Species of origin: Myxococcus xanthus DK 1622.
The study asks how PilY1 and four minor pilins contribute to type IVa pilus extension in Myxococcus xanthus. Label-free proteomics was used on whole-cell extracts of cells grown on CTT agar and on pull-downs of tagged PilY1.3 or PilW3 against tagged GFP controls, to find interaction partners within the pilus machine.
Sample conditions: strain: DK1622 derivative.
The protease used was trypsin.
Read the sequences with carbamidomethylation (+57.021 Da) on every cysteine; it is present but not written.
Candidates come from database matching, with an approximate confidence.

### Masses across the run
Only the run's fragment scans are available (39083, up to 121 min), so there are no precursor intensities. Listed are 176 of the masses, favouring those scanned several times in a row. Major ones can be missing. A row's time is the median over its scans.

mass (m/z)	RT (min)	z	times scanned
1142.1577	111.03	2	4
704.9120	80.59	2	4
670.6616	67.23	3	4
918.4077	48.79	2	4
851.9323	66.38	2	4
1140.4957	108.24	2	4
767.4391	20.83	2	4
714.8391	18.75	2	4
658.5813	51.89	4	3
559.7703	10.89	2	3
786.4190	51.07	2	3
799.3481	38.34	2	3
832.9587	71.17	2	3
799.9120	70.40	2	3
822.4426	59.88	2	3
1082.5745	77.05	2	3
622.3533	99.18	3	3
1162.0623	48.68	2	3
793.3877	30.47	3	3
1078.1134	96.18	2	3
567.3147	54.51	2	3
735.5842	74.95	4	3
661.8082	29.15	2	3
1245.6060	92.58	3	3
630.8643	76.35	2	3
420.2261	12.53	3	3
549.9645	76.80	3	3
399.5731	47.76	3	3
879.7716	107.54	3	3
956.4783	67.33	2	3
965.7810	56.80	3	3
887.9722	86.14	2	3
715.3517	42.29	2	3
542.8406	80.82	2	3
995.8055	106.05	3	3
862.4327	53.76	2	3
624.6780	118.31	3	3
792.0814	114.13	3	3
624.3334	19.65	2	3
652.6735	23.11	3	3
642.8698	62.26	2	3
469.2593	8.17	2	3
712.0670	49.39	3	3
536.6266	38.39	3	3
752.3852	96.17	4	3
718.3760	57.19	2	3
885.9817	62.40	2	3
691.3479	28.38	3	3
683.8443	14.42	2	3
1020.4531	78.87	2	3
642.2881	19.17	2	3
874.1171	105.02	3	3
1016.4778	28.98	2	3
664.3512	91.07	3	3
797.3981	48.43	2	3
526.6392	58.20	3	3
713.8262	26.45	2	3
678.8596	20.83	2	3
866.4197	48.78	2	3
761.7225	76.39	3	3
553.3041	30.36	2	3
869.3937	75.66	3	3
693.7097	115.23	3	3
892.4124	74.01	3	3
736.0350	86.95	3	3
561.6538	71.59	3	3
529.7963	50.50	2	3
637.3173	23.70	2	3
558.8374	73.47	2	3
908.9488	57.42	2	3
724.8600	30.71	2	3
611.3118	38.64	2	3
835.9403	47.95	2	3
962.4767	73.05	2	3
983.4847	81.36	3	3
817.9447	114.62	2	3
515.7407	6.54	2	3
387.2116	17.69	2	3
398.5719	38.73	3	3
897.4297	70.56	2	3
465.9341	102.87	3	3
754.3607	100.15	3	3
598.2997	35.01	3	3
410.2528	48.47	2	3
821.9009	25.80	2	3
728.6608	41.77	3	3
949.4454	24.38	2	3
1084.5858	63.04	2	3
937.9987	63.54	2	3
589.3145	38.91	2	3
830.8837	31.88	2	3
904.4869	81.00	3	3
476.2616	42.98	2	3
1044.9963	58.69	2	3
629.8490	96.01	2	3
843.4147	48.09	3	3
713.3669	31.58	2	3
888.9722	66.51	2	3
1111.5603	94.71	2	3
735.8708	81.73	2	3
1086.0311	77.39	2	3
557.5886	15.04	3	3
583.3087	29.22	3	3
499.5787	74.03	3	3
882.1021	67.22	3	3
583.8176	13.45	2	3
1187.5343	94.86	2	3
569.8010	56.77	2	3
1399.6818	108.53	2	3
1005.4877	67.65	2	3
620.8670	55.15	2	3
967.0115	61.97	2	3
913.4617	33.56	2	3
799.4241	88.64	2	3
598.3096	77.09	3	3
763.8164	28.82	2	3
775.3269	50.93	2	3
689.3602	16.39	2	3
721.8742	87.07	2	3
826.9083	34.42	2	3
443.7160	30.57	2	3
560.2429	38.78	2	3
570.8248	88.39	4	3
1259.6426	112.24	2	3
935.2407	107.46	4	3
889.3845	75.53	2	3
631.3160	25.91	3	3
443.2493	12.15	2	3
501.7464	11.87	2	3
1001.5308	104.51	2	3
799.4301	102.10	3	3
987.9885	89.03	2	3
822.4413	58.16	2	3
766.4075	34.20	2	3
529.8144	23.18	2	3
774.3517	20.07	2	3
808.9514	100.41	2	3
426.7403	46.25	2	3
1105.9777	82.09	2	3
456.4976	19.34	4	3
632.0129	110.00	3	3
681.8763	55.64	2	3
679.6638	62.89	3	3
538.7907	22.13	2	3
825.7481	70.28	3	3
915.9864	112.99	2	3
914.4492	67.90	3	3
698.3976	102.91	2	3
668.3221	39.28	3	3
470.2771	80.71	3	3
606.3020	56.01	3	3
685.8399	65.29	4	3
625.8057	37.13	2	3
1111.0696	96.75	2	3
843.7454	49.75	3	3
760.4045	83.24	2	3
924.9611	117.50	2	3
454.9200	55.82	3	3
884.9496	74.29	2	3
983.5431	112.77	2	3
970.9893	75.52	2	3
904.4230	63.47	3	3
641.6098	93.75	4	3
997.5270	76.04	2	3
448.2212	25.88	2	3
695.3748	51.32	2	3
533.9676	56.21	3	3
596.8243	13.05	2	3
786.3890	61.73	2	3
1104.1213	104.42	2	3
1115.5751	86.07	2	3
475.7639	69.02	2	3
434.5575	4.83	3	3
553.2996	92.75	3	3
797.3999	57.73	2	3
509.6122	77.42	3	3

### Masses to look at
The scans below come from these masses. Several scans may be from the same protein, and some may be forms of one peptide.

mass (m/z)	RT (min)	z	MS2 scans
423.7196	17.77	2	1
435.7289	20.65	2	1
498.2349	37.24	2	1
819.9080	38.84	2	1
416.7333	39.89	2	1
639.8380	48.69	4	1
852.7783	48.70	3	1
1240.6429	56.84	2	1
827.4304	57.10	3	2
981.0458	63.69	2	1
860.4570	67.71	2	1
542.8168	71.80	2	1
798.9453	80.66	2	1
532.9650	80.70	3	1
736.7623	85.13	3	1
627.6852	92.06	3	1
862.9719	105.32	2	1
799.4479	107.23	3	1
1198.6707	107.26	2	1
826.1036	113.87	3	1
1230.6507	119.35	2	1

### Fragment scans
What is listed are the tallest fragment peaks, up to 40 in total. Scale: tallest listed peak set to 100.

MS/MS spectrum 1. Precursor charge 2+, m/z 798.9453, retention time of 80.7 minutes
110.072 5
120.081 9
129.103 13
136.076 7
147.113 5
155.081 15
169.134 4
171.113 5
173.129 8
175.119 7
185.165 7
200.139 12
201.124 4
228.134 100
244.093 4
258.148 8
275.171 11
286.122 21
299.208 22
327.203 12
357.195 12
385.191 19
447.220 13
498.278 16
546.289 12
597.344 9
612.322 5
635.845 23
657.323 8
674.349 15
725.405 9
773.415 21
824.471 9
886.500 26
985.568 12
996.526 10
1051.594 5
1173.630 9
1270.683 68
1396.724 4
Peak identities: 147.113 [y1], 275.171 [y2], 447.220 [y4], 546.289 [y5], 674.349 [y6], 773.415 [y7], 886.500 [y8], 985.568 [y9], 1173.630 [y11], 1270.683 [y12], 635.845 [y12^2], 228.134 [b3], 327.203 [b4], 612.322 [b7], 824.471 [b9], 1051.594 [b11], 129.103 [y1-18], 258.148 [y2-17], 657.323 [y6-17], 200.139 [a3], 299.208 [a4], 155.081 [int(PG)], 171.113 [int(GL)], 244.093 [int(DQ)], 286.122 [int(PGM)], 385.191 [int(VPGM)], 498.278 [int(PGMVL)], 597.344 [int(PGMVLV)]
Plausible peptides:
- GGLVPGMVLVQVGDQK (99%)
Protein: Protease DO family protein (MXAN_0934, Q1DDS8)

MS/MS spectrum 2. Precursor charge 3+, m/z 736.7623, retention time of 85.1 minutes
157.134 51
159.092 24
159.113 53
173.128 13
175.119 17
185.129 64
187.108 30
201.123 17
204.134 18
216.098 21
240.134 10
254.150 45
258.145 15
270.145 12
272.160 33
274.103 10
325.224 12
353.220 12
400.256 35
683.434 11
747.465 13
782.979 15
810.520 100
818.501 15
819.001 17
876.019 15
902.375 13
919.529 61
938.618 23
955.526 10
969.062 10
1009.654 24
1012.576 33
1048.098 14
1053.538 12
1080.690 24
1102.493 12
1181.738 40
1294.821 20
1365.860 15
Peak identities: 175.119 [y1], 810.520 [y8], 938.618 [y9], 1009.654 [y10], 1080.690 [y11], 1181.738 [y12], 1294.821 [y13], 1365.860 [y14], 683.434 [y14^2], 747.465 [y15^2], 782.979 [y16^2], 818.501 [y17^2], 876.019 [y18^2], 919.529 [y19^2], 969.062 [y20^2], 1012.576 [y21^2], 1048.098 [y22^2], 185.129 [b2], 272.160 [b3], 254.150 [b3-18], 353.220 [b4-18], 157.134 [a2], 159.113 [int(SV-28)], 187.108 [int(SV)], 240.134 [int(ASV-18)], 258.145 [int(ASV)], 274.103 [int(SDA)], 819.001 [y17^2 M+1]
Plausible peptides:
- IASVSDAAQALTAAKPGAALLLR (99%)
Protein: Protease DO family protein (MXAN_0934, Q1DDS8)

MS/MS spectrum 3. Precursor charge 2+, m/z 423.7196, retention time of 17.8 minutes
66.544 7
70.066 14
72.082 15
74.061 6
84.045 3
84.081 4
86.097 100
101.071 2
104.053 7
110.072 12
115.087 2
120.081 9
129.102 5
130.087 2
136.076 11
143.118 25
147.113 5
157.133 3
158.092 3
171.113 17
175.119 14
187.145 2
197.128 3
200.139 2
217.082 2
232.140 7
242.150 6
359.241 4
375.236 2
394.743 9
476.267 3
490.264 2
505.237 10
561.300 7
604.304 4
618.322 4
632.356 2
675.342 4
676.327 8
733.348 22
Peak identities: 175.119 [y1], 359.241 [y3], 561.300 [y5], 676.327 [y6], 733.348 [y7], 171.113 [b2], 158.092 [y1-17], 143.118 [a2], 86.097 [immonium L/I]
Plausible peptides:
- LGDSDALR (99%)
Protein: Protease DO family protein (MXAN_0934, Q1DDS8)

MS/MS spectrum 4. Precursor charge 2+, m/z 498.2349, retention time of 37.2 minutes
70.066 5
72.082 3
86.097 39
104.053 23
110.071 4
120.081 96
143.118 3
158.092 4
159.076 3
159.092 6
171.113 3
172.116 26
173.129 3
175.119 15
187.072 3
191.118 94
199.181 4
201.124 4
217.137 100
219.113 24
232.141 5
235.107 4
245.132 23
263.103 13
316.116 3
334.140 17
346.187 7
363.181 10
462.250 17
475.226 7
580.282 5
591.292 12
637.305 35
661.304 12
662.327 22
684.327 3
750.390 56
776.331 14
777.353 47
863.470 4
Peak identities: 175.119 [y1], 232.141 [y2], 363.181 [y3], 462.250 [y4], 591.292 [y5], 662.327 [y6], 777.353 [y7], 219.113 [b2], 334.140 [b3], 158.092 [y1-17], 191.118 [a2], 159.076 [int(DA-28)], 187.072 [int(DA)], 235.107 [int(FD-28)], 263.103 [int(FD)], 316.116 [int(DAE)], 72.082 [immonium V], 104.053 [immonium M], 120.081 [immonium F]
Plausible peptides:
- AFDAEVMGR (99%)
Protein: Protease DO family protein (MXAN_0934, Q1DDS8)
Looks chimeric with: MILGGNYAR, 2+, precursor 497.76. Ions: 245.132 [b2], 580.282 [y5], 637.305 [y6], 750.390 [y7], 863.470 [y8]

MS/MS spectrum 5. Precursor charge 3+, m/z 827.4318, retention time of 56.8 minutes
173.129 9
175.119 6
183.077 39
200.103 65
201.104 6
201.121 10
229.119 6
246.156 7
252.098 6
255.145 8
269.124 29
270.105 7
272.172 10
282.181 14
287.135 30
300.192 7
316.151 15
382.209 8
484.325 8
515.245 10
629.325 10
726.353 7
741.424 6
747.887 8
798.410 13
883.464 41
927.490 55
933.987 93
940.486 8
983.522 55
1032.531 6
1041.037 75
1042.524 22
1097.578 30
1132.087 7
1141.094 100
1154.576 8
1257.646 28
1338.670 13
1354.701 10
Peak identities: 175.119 [y1], 272.172 [y2], 484.325 [y4], 741.424 [y6], 927.490 [y8], 1042.524 [y9], 1338.670 [y12], 747.887 [y13^2], 798.410 [y14^2], 883.464 [y16^2], 933.987 [y17^2], 983.522 [y18^2], 1041.037 [y19^2], 1097.578 [y20^2], 1141.094 [y21^2], 200.103 [b2], 287.135 [b3], 515.245 [b5], 255.145 [y2-17], 1032.531 [y19-17^2], 1132.087 [y21-18^2], 183.077 [b2-17], 269.124 [b3-18], 270.105 [b3-17], 382.209 [b4-18], 229.119 [int(LD)], 316.151 [int(SLD)]
Plausible peptides:
- AQSLDVTLGTRPAQN(deam)GEQEVLPR (99%)
Protein: Protease DO family protein (MXAN_0934, Q1DDS8)

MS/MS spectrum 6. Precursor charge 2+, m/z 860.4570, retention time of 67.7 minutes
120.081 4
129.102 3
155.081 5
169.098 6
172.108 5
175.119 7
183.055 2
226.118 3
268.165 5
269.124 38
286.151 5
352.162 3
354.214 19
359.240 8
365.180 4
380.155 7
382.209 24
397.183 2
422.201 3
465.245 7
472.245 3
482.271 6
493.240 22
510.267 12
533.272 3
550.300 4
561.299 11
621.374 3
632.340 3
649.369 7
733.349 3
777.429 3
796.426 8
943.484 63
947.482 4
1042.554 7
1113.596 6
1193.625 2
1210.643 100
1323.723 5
Relative to scan 3, this peptide measures about 873.47 Da heavier. The peaks in common include that scan's y1, y3, y5 and y7.
Peak identities: 175.119 [y1], 359.240 [y3], 561.299 [y5], 733.349 [y7], 943.484 [y9], 472.245 [y9^2], 1042.554 [y10], 1113.596 [y11], 1210.643 [y12], 1323.723 [y13], 796.426 [y16^2], 226.118 [b3], 397.183 [b5], 510.267 [b6], 777.429 [b9], 1193.625 [y12-17], 380.155 [b5-17], 493.240 [b6-17], 482.271 [a6], 155.081 [int(PG)], 169.098 [int(AP)], 268.165 [int(PAV)], 269.124 [int(PGN)], 382.209 [int(PGNL)], 550.300 [int(PGNLPA)]
Plausible peptides:
- GAPGNLPAVPLGDSDALR (99%)
Protein: Protease DO family protein (MXAN_0934, Q1DDS8)

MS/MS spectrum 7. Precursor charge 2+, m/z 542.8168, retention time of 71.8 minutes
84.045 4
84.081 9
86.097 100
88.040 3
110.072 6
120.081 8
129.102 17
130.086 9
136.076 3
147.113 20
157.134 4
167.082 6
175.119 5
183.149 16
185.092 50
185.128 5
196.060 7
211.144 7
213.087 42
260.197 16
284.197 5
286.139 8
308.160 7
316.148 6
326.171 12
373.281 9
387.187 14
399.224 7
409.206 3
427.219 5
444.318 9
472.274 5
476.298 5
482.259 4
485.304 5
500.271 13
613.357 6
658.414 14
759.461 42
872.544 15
Peak identities: 147.113 [y1], 260.197 [y2], 373.281 [y3], 444.318 [y4], 658.414 [y6], 759.461 [y7], 872.544 [y8], 485.304 [y9^2], 213.087 [b2], 326.171 [b3], 427.219 [b4], 129.102 [y1-18], 130.086 [y1-17], 476.298 [y9-18^2], 308.160 [b3-18], 409.206 [b4-18], 88.040 [a1], 185.092 [a2], 399.224 [a4], 157.134 [int(AL-28)], 183.149 [int(PL-28)], 185.128 [int(AL)], 211.144 [int(PL)], 284.197 [int(VAL)], 286.139 [int(DVA)], 316.148 [int(TDV)], 387.187 [int(TDVA)], 84.081 [immonium K-17], 86.097 [immonium L/I]
Plausible peptides:
- DPLTDVALLK (99%)
Protein: Protease DO family protein (MXAN_0934, Q1DDS8)

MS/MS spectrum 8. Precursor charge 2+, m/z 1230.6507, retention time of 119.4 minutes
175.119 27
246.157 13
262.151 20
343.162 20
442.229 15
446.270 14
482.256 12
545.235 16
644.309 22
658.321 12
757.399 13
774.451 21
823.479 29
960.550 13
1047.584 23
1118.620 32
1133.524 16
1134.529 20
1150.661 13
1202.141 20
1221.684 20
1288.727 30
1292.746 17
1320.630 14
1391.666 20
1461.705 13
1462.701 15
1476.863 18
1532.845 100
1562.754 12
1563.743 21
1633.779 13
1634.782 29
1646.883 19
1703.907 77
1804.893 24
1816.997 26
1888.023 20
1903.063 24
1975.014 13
Peak identities: 175.119 [y1], 246.157 [y2], 446.270 [y4], 774.451 [y8], 960.550 [y10], 1047.584 [y11], 1118.620 [y12], 1288.727 [y14], 1532.845 [y16], 1646.883 [y17], 1703.907 [y18], 1816.997 [y19], 1888.023 [y20], 343.162 [b4], 442.229 [b5], 644.309 [b7], 757.399 [b8]
Plausible peptides:
- VGDAVMAIGNPFGLASSVSAGILSAR (99%)
Protein: Protease DO family protein (MXAN_0934, Q1DDS8)

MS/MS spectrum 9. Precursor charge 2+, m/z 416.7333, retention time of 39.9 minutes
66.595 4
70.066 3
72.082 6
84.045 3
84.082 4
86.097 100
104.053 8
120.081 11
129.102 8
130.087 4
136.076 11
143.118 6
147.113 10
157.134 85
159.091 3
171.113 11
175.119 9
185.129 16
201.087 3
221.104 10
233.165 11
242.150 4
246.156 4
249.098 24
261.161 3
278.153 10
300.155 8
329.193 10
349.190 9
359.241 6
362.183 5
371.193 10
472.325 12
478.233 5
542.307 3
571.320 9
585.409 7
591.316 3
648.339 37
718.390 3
Peak identities: 147.113 [y1], 278.153 [y2], 349.190 [y3], 478.233 [y4], 591.316 [y5], 648.339 [y6], 185.129 [b2], 242.150 [b3], 129.102 [y1-18], 130.087 [y1-17], 157.134 [a2], 143.118 [int(LG-28)], 171.113 [int(LG)], 201.087 [int(EA)], 300.155 [int(GLE)], 371.193 [int(GLEA)], 84.045 [immonium E-18], 84.082 [immonium K-17], 86.097 [immonium L/I], 104.053 [immonium M]
Plausible peptides:
- ALGLEAMK (99%)
Protein: Protease DO family protein (MXAN_0934, Q1DDS8)

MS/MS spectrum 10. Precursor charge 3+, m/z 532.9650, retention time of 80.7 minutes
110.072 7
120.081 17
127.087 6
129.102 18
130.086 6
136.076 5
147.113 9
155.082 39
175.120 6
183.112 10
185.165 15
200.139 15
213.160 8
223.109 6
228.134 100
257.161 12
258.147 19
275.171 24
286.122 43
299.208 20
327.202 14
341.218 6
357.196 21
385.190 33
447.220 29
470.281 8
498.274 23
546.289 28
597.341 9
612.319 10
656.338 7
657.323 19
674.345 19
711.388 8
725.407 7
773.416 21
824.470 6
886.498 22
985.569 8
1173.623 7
Same neutral mass as scan 1, in a different charge state and at about the same time. Recurring here: scan 1's y2, y4, y5, y6, y7, y8, y9 and y11.
Peak identities: 147.113 [y1], 275.171 [y2], 447.220 [y4], 546.289 [y5], 674.345 [y6], 773.416 [y7], 886.498 [y8], 985.569 [y9], 1173.623 [y11], 228.134 [b3], 327.202 [b4], 612.319 [b7], 711.388 [b8], 824.470 [b9], 129.102 [y1-18], 130.086 [y1-17], 257.161 [y2-18], 258.147 [y2-17], 656.338 [y6-18], 657.323 [y6-17], 200.139 [a3], 299.208 [a4], 127.087 [int(PG-28)], 155.082 [int(PG)], 185.165 [int(LV-28)], 213.160 [int(LV)], 286.122 [int(PGM)], 341.218 [int(LVQ)], 385.190 [int(VPGM)], 498.274 [int(PGMVL)], 597.341 [int(PGMVLV)]
Plausible peptides:
- GGLVPGMVLVQVGDQK (99%)
Protein: Protease DO family protein (MXAN_0934, Q1DDS8)

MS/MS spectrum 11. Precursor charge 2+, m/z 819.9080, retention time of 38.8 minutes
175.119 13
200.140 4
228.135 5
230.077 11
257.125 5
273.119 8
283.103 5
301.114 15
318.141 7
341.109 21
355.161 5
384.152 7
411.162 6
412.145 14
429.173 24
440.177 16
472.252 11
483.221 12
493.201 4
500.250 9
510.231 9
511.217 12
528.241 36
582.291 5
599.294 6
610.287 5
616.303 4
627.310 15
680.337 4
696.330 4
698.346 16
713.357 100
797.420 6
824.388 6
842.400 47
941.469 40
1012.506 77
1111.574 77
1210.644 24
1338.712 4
Peak identities: 175.119 [y1], 472.252 [y4], 616.303 [y6], 713.357 [y7], 842.400 [y8], 941.469 [y9], 1012.506 [y10], 1111.574 [y11], 1210.644 [y12], 1338.712 [y13], 230.077 [b3], 301.114 [b4], 429.173 [b5], 528.241 [b6], 627.310 [b7], 698.346 [b8], 797.420 [b9], 696.330 [y7-17], 824.388 [y8-18], 283.103 [b4-18], 411.162 [b5-18], 412.145 [b5-17], 510.231 [b6-18], 511.217 [b6-17], 610.287 [b7-17], 680.337 [b8-18], 273.119 [a4], 500.250 [a6], 200.140 [int(QV-28)], 228.135 [int(QV)], 257.125 [int(GAQ)]
Plausible peptides:
- DGGAQVVAVEPGSPAER (99%)
Protein: Protease DO family protein (MXAN_0934, Q1DDS8)

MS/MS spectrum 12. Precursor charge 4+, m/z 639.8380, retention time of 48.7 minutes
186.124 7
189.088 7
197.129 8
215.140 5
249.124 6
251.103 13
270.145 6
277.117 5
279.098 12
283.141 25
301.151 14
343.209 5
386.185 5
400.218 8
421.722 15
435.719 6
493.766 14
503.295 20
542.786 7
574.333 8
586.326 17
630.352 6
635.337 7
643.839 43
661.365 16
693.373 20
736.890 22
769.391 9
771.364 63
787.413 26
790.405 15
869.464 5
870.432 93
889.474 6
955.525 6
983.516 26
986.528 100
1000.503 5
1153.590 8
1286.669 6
Peak identities: 503.295 [y5], 574.333 [y6], 661.365 [y7], 790.405 [y8], 889.474 [y9], 986.528 [y10], 493.766 [y10^2], 586.326 [y12^2], 1286.669 [y13], 643.839 [y13^2], 693.373 [y14^2], 736.890 [y15^2], 787.413 [y16^2], 771.364 [b7], 386.185 [b7^2], 870.432 [b8], 435.719 [b8^2], 983.516 [b9], 542.786 [b10^2], 186.124 [y3-18^2], 1153.590 [b11-18], 955.525 [a9], 635.337 [precursor-18^4], 189.088 [int(TS)], 197.129 [int(PV)], 215.140 [int(IT)], 301.151 [int(N(deam)GK)], 400.218 [int(VN(deam)GK)]
Plausible peptides:
- AGLREEDVITSVN(deam)GKPVESAGGLTR (99%)
Protein: Protease DO family protein (MXAN_0934, Q1DDS8)

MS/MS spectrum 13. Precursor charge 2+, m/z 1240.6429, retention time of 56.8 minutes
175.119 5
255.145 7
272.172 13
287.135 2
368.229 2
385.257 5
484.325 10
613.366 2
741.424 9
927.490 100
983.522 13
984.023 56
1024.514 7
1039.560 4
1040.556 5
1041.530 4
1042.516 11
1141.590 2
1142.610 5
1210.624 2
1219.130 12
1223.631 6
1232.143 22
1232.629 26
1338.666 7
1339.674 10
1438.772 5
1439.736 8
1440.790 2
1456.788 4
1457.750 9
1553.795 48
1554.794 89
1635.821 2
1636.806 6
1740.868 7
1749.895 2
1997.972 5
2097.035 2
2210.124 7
Same neutral mass as scan 5, in a different charge state and at about the same time. The peaks in common include scan 5's y1, y2, y4, y6, y8, y9, y12 and y18^2.
Peak identities: 175.119 [y1], 272.172 [y2], 385.257 [y3], 484.325 [y4], 613.366 [y5], 741.424 [y6], 927.490 [y8], 1042.516 [y9], 1338.666 [y12], 983.522 [y18^2], 287.135 [b3], 1142.610 [b11], 1438.772 [b14], 1553.795 [b15], 255.145 [y2-17], 368.229 [y3-17], 1024.514 [y9-18], 1635.821 [y15-17], 1339.674 [y12 M+1], 1554.794 [b15 M+1]
Plausible peptides:
- AQSLDVTLGTRPAQN(deam)GEQEVLPR (99%)
Protein: Protease DO family protein (MXAN_0934, Q1DDS8)

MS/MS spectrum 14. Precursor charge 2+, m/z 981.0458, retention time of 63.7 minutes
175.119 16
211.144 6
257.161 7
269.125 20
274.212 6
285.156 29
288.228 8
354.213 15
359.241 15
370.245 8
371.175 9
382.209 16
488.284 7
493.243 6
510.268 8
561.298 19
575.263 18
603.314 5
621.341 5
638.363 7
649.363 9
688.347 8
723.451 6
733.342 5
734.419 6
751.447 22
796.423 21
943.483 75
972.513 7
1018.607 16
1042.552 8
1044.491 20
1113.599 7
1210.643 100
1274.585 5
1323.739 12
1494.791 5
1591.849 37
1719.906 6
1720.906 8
Against scan 6, this peptide measures about 241.18 Da heavier. Recurring here: that scan's y5, y7, y9, y10, y11, y12, y13 and y16^2. Moved by the same mass: scan 6's b5 to 638.363 (b7 here), b6 to 751.447 (b8 here), b9 to 1018.607 (b11 here).
Peak identities: 175.119 [y1], 359.241 [y3], 561.298 [y5], 733.342 [y7], 943.483 [y9], 1042.552 [y10], 1113.599 [y11], 1210.643 [y12], 1323.739 [y13], 1494.791 [y15], 1591.849 [y16], 796.423 [y16^2], 1719.906 [y18], 370.245 [b4], 638.363 [b7], 751.447 [b8], 1018.607 [b11], 621.341 [b7-17], 734.419 [b8-17], 723.451 [a8], 211.144 [int(LP)], 257.161 [int(KGA)], 269.125 [int(PGN)], 285.156 [int(GNL)], 354.213 [int(KGAP)], 382.209 [int(PGNL)], 1720.906 [y18 M+1]
Plausible peptides:
- LKGAPGNLPAVPLGDSDALR (99%)
Protein: Protease DO family protein (MXAN_0934, Q1DDS8)

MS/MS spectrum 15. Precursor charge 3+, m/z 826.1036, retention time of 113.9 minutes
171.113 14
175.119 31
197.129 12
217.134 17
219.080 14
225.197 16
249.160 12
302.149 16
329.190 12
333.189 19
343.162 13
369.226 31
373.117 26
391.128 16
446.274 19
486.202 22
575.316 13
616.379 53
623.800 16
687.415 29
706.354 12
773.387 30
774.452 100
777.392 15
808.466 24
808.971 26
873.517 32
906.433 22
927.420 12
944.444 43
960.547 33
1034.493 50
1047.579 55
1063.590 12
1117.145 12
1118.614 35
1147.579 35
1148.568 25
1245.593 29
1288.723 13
Compared with scan 8, the neutral mass is about 16.00 Da heavier. Recurring here: scan 8's b4, y1, y4, y8, y10, y11, y12 and y14. Shifted by that mass: that scan's b8 to 773.387.
Peak identities: 175.119 [y1], 333.189 [y3], 446.274 [y4], 616.379 [y6], 687.415 [y7], 774.452 [y8], 873.517 [y9], 960.547 [y10], 1047.579 [y11], 1118.614 [y12], 1288.723 [y14], 343.162 [b4], 773.387 [b8], 944.444 [b10], 1245.593 [b13], 927.420 [b10-17], 171.113 [int(AV)], 219.080 [int(M(ox)A)], 302.149 [int(PFG)]
Plausible peptides:
- VGDAVM(ox)AIGNPFGLASSVSAGILSAR (99%)
Protein: Protease DO family protein (MXAN_0934, Q1DDS8)

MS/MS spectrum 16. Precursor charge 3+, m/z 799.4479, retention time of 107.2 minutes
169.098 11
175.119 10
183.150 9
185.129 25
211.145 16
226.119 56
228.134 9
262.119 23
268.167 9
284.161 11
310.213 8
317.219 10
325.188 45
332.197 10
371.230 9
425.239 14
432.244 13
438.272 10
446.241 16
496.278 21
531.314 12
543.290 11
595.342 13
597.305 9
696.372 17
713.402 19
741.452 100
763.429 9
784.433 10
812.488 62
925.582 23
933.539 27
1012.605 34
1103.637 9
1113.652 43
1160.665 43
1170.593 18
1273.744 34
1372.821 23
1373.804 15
Peak identities: 317.219 [y3], 432.244 [y4], 531.314 [y5], 741.452 [y7], 371.230 [y7^2], 812.488 [y8], 925.582 [y9], 1012.605 [y10], 1113.652 [y11], 185.129 [b2], 332.197 [b3], 446.241 [b4], 543.290 [b5], 713.402 [b7], 784.433 [b8], 1170.593 [b13], 597.305 [b6-17], 696.372 [b7-17], 169.098 [int(PA)], 183.150 [int(PL-28)], 211.145 [int(PL)], 228.134 [int(VAG)], 262.119 [int(FN)], 268.167 [int(PAV)], 310.213 [int(PLV)], 425.239 [int(PLVD)], 496.278 [int(PLVDA)], 595.342 [int(PLVDAV)]
Plausible peptides:
- ALFNPAVAGSQGGITSLAPLVDAVK (99%)
Protein: Protease DO family protein (MXAN_0934, Q1DDS8)

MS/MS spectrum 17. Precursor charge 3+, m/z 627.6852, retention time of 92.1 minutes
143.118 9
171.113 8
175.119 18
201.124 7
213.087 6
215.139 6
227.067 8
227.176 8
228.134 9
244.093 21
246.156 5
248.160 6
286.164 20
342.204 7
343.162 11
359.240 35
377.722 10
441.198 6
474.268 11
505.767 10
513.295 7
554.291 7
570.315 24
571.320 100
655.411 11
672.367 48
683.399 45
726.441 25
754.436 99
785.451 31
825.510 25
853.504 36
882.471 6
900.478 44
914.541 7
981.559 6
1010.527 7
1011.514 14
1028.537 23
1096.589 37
Peak identities: 175.119 [y1], 246.156 [y2], 359.240 [y3], 474.268 [y4], 571.320 [y5], 286.164 [y5^2], 672.367 [y6], 785.451 [y7], 900.478 [y8], 1028.537 [y9], 513.295 [b4], 570.315 [b5], 683.399 [b6], 342.204 [b6^2], 754.436 [b7], 377.722 [b7^2], 853.504 [b8], 981.559 [b9], 1096.589 [b10], 554.291 [y5-17], 882.471 [y8-18], 1010.527 [y9-18], 1011.514 [y9-17], 505.767 [y9-18^2], 726.441 [a7], 825.510 [a8], 143.118 [int(LG-28)], 171.113 [int(LG)], 213.087 [int(PD)], 215.139 [int(LT)], 228.134 [int(VQ)], 244.093 [int(QD)], 343.162 [int(VQD)]
Plausible peptides:
- RGWLGLAVQDLTPDLAR (99%)
Protein: Protease DO family protein (MXAN_0934, Q1DDS8)

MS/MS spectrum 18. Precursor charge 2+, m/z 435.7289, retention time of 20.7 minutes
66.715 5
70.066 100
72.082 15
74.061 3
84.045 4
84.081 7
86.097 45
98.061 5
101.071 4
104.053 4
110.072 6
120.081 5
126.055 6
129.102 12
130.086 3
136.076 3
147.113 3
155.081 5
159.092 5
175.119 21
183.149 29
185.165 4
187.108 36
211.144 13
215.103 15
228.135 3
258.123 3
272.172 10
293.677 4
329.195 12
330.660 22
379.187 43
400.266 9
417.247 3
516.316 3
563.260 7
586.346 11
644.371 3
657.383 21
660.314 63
Peak identities: 175.119 [y1], 563.260 [y5], 660.314 [y6], 330.660 [y6^2], 379.187 [y7^2], 211.144 [b2], 183.149 [a2], 155.081 [int(PG)], 70.066 [immonium P], 84.045 [immonium E-18], 86.097 [immonium L/I], 104.053 [immonium M]
Plausible peptides:
- LPPGMAER (98%)
Protein: Protease DO family protein (MXAN_0934, Q1DDS8)

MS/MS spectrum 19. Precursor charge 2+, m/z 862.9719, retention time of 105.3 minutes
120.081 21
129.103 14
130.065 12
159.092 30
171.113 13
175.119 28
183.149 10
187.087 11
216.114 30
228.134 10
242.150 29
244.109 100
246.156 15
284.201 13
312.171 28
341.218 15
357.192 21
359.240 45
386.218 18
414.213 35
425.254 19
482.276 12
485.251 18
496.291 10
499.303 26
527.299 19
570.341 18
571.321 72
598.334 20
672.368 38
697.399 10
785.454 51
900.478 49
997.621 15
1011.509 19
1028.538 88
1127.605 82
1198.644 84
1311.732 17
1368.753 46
Against scan 17, this peptide measures about 156.10 Da lighter. Recurring here: that scan's y1, y2, y3, y5, y6, y7, y8 and y9. Moved by the same mass: scan 17's b4 to 357.192 (b3 here), b5 to 414.213 (b4 here), b6 to 527.299 (b5 here), b7 to 598.334 (b6 here), b8 to 697.399 (b7 here).
Peak identities: 175.119 [y1], 246.156 [y2], 359.240 [y3], 571.321 [y5], 672.368 [y6], 785.454 [y7], 900.478 [y8], 1028.538 [y9], 1127.605 [y10], 1198.644 [y11], 1311.732 [y12], 1368.753 [y13], 244.109 [b2], 357.192 [b3], 414.213 [b4], 527.299 [b5], 598.334 [b6], 697.399 [b7], 1011.509 [y9-17], 216.114 [a2], 386.218 [a4], 499.303 [a5], 570.341 [a6], 171.113 [int(LG)], 228.134 [int(VQ)], 242.150 [int(GLA)], 341.218 [int(GLAV)], 159.092 [immonium W]
Plausible peptides:
- GWLGLAVQDLTPDLAR (99%)
Protein: Protease DO family protein (MXAN_0934, Q1DDS8)

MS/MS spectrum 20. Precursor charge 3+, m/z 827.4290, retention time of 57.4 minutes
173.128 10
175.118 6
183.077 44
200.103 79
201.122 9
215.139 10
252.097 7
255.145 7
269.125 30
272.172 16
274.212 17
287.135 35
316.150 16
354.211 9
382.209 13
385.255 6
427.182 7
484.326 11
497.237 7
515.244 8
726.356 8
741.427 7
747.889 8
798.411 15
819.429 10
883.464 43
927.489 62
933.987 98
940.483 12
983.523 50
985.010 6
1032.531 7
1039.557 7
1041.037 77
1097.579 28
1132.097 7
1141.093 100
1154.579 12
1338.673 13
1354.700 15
Same neutral mass as scan 13, in a different charge state. The peaks in common include that scan's y1, y2, y3, y4, y6, y8, y12 and y18^2.
Peak identities: 175.118 [y1], 272.172 [y2], 385.255 [y3], 484.326 [y4], 741.427 [y6], 927.489 [y8], 1338.673 [y12], 747.889 [y13^2], 798.411 [y14^2], 883.464 [y16^2], 933.987 [y17^2], 983.523 [y18^2], 1041.037 [y19^2], 1097.579 [y20^2], 1141.093 [y21^2], 200.103 [b2], 287.135 [b3], 515.244 [b5], 255.145 [y2-17], 1032.531 [y19-17^2], 1132.097 [y21-18^2], 183.077 [b2-17], 269.125 [b3-18], 382.209 [b4-18], 497.237 [b5-18], 173.128 [int(SL-28)], 201.122 [int(SL)], 215.139 [int(TL)], 316.150 [int(SLD)]
Plausible peptides:
- AQSLDVTLGTRPAQN(deam)GEQEVLPR (98%)
Protein: Protease DO family protein (MXAN_0934, Q1DDS8)

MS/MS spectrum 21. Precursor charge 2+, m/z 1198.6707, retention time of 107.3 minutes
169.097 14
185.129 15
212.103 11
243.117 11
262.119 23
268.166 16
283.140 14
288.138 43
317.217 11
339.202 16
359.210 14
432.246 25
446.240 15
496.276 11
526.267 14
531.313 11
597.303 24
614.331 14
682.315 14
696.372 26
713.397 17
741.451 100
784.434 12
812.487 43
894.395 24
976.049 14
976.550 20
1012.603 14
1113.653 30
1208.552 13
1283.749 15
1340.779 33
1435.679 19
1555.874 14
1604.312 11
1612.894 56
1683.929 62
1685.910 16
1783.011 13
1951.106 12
Same neutral mass as scan 16, at another charge and at about the same time. Recurring here: scan 16's b8, y3, y4, y5, y7, y8, y10 and y11.
Peak identities: 317.217 [y3], 432.246 [y4], 531.313 [y5], 741.451 [y7], 812.487 [y8], 1012.603 [y10], 1113.653 [y11], 1283.749 [y13], 1340.779 [y14], 1555.874 [y16], 1612.894 [y17], 1683.929 [y18], 1783.011 [y19], 976.049 [y21^2], 185.129 [b2], 446.240 [b4], 614.331 [b6], 713.397 [b7], 784.434 [b8], 526.267 [b5-17], 597.303 [b6-17], 696.372 [b7-17], 169.097 [int(PA)], 212.103 [int(NP)], 262.119 [int(FN)], 268.166 [int(PAV)], 283.140 [int(NPA)], 339.202 [int(PAVA)], 496.276 [int(PLVDA)], 976.550 [y21^2 M+1]
Plausible peptides:
- ALFNPAVAGSQGGITSLAPLVDAVK (90%)
Protein: Protease DO family protein (MXAN_0934, Q1DDS8)

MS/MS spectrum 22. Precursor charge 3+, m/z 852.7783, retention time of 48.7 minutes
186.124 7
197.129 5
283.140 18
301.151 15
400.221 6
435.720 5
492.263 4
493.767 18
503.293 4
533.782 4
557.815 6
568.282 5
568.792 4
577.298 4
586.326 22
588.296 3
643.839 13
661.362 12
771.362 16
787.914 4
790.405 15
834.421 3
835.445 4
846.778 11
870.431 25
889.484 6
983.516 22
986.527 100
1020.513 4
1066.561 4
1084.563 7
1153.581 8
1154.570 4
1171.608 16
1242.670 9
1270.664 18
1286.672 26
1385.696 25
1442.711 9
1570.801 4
Same neutral mass as scan 12, in a different charge state and at about the same time. Shared peaks include scan 12's y5, y7, y8, y10, y10^2, y12^2, y13 and y13^2.
Peak identities: 503.293 [y5], 661.362 [y7], 790.405 [y8], 986.527 [y10], 493.767 [y10^2], 557.815 [y11^2], 586.326 [y12^2], 1286.672 [y13], 643.839 [y13^2], 771.362 [b7], 870.431 [b8], 435.720 [b8^2], 983.516 [b9], 492.263 [b9^2], 1084.563 [b10], 1270.664 [b12], 1385.696 [b13], 1442.711 [b14], 1570.801 [b15], 186.124 [y3-18^2], 835.445 [y17-17^2], 1066.561 [b10-18], 533.782 [b10-18^2], 1153.581 [b11-18], 1154.570 [b11-17], 577.298 [b11-18^2], 1242.670 [a12], 846.778 [precursor-18^3], 197.129 [int(PV)], 301.151 [int(N(deam)GK)], 400.221 [int(VN(deam)GK)]
Plausible peptides:
- AGLREEDVITSVN(deam)GKPVESAGGLTR (99%)
Protein: Protease DO family protein (MXAN_0934, Q1DDS8)

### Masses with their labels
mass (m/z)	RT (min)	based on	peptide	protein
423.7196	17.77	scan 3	LGDSDALR	Protease DO family protein (Q1DDS8)
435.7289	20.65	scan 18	LPPGMAER	Protease DO family protein (Q1DDS8)
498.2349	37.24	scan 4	AFDAEVMGR	Protease DO family protein (Q1DDS8)
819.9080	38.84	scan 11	DGGAQVVAVEPGSPAER	Protease DO family protein (Q1DDS8)
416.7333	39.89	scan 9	ALGLEAMK	Protease DO family protein (Q1DDS8)
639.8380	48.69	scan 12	AGLREEDVITSVN(deam)GKPVESAGGLTR	Protease DO family protein (Q1DDS8)
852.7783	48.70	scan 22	AGLREEDVITSVN(deam)GKPVESAGGLTR	Protease DO family protein (Q1DDS8)
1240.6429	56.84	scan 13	AQSLDVTLGTRPAQN(deam)GEQEVLPR	Protease DO family protein (Q1DDS8)
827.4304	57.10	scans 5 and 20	AQSLDVTLGTRPAQN(deam)GEQEVLPR	Protease DO family protein (Q1DDS8)
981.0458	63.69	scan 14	LKGAPGNLPAVPLGDSDALR	Protease DO family protein (Q1DDS8)
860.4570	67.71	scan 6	GAPGNLPAVPLGDSDALR	Protease DO family protein (Q1DDS8)
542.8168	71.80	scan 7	DPLTDVALLK	Protease DO family protein (Q1DDS8)
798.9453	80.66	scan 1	GGLVPGMVLVQVGDQK	Protease DO family protein (Q1DDS8)
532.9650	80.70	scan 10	GGLVPGMVLVQVGDQK	Protease DO family protein (Q1DDS8)
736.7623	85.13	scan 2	IASVSDAAQALTAAKPGAALLLR	Protease DO family protein (Q1DDS8)
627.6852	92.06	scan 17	RGWLGLAVQDLTPDLAR	Protease DO family protein (Q1DDS8)
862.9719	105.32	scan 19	GWLGLAVQDLTPDLAR	Protease DO family protein (Q1DDS8)
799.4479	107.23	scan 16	ALFNPAVAGSQGGITSLAPLVDAVK	Protease DO family protein (Q1DDS8)
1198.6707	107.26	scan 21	ALFNPAVAGSQGGITSLAPLVDAVK	Protease DO family protein (Q1DDS8)
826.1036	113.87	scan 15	VGDAVM(ox)AIGNPFGLASSVSAGILSAR	Protease DO family protein (Q1DDS8)
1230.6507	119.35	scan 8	VGDAVMAIGNPFGLASSVSAGILSAR	Protease DO family protein (Q1DDS8)

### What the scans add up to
- Scans 1, 2, 3, 4, 5, 6, 7, 8, 9, 10, 11, 12, 13, 14, 15, 16, 17, 18, 19, 20, 21 and 22: 16 peptides of Protease DO family protein (MXAN_0934, Q1DDS8). These scans cover residues 58-82, 103-110, 163-227, 300-324, 340-364, 385-407 and 426-481 of its 500 residues.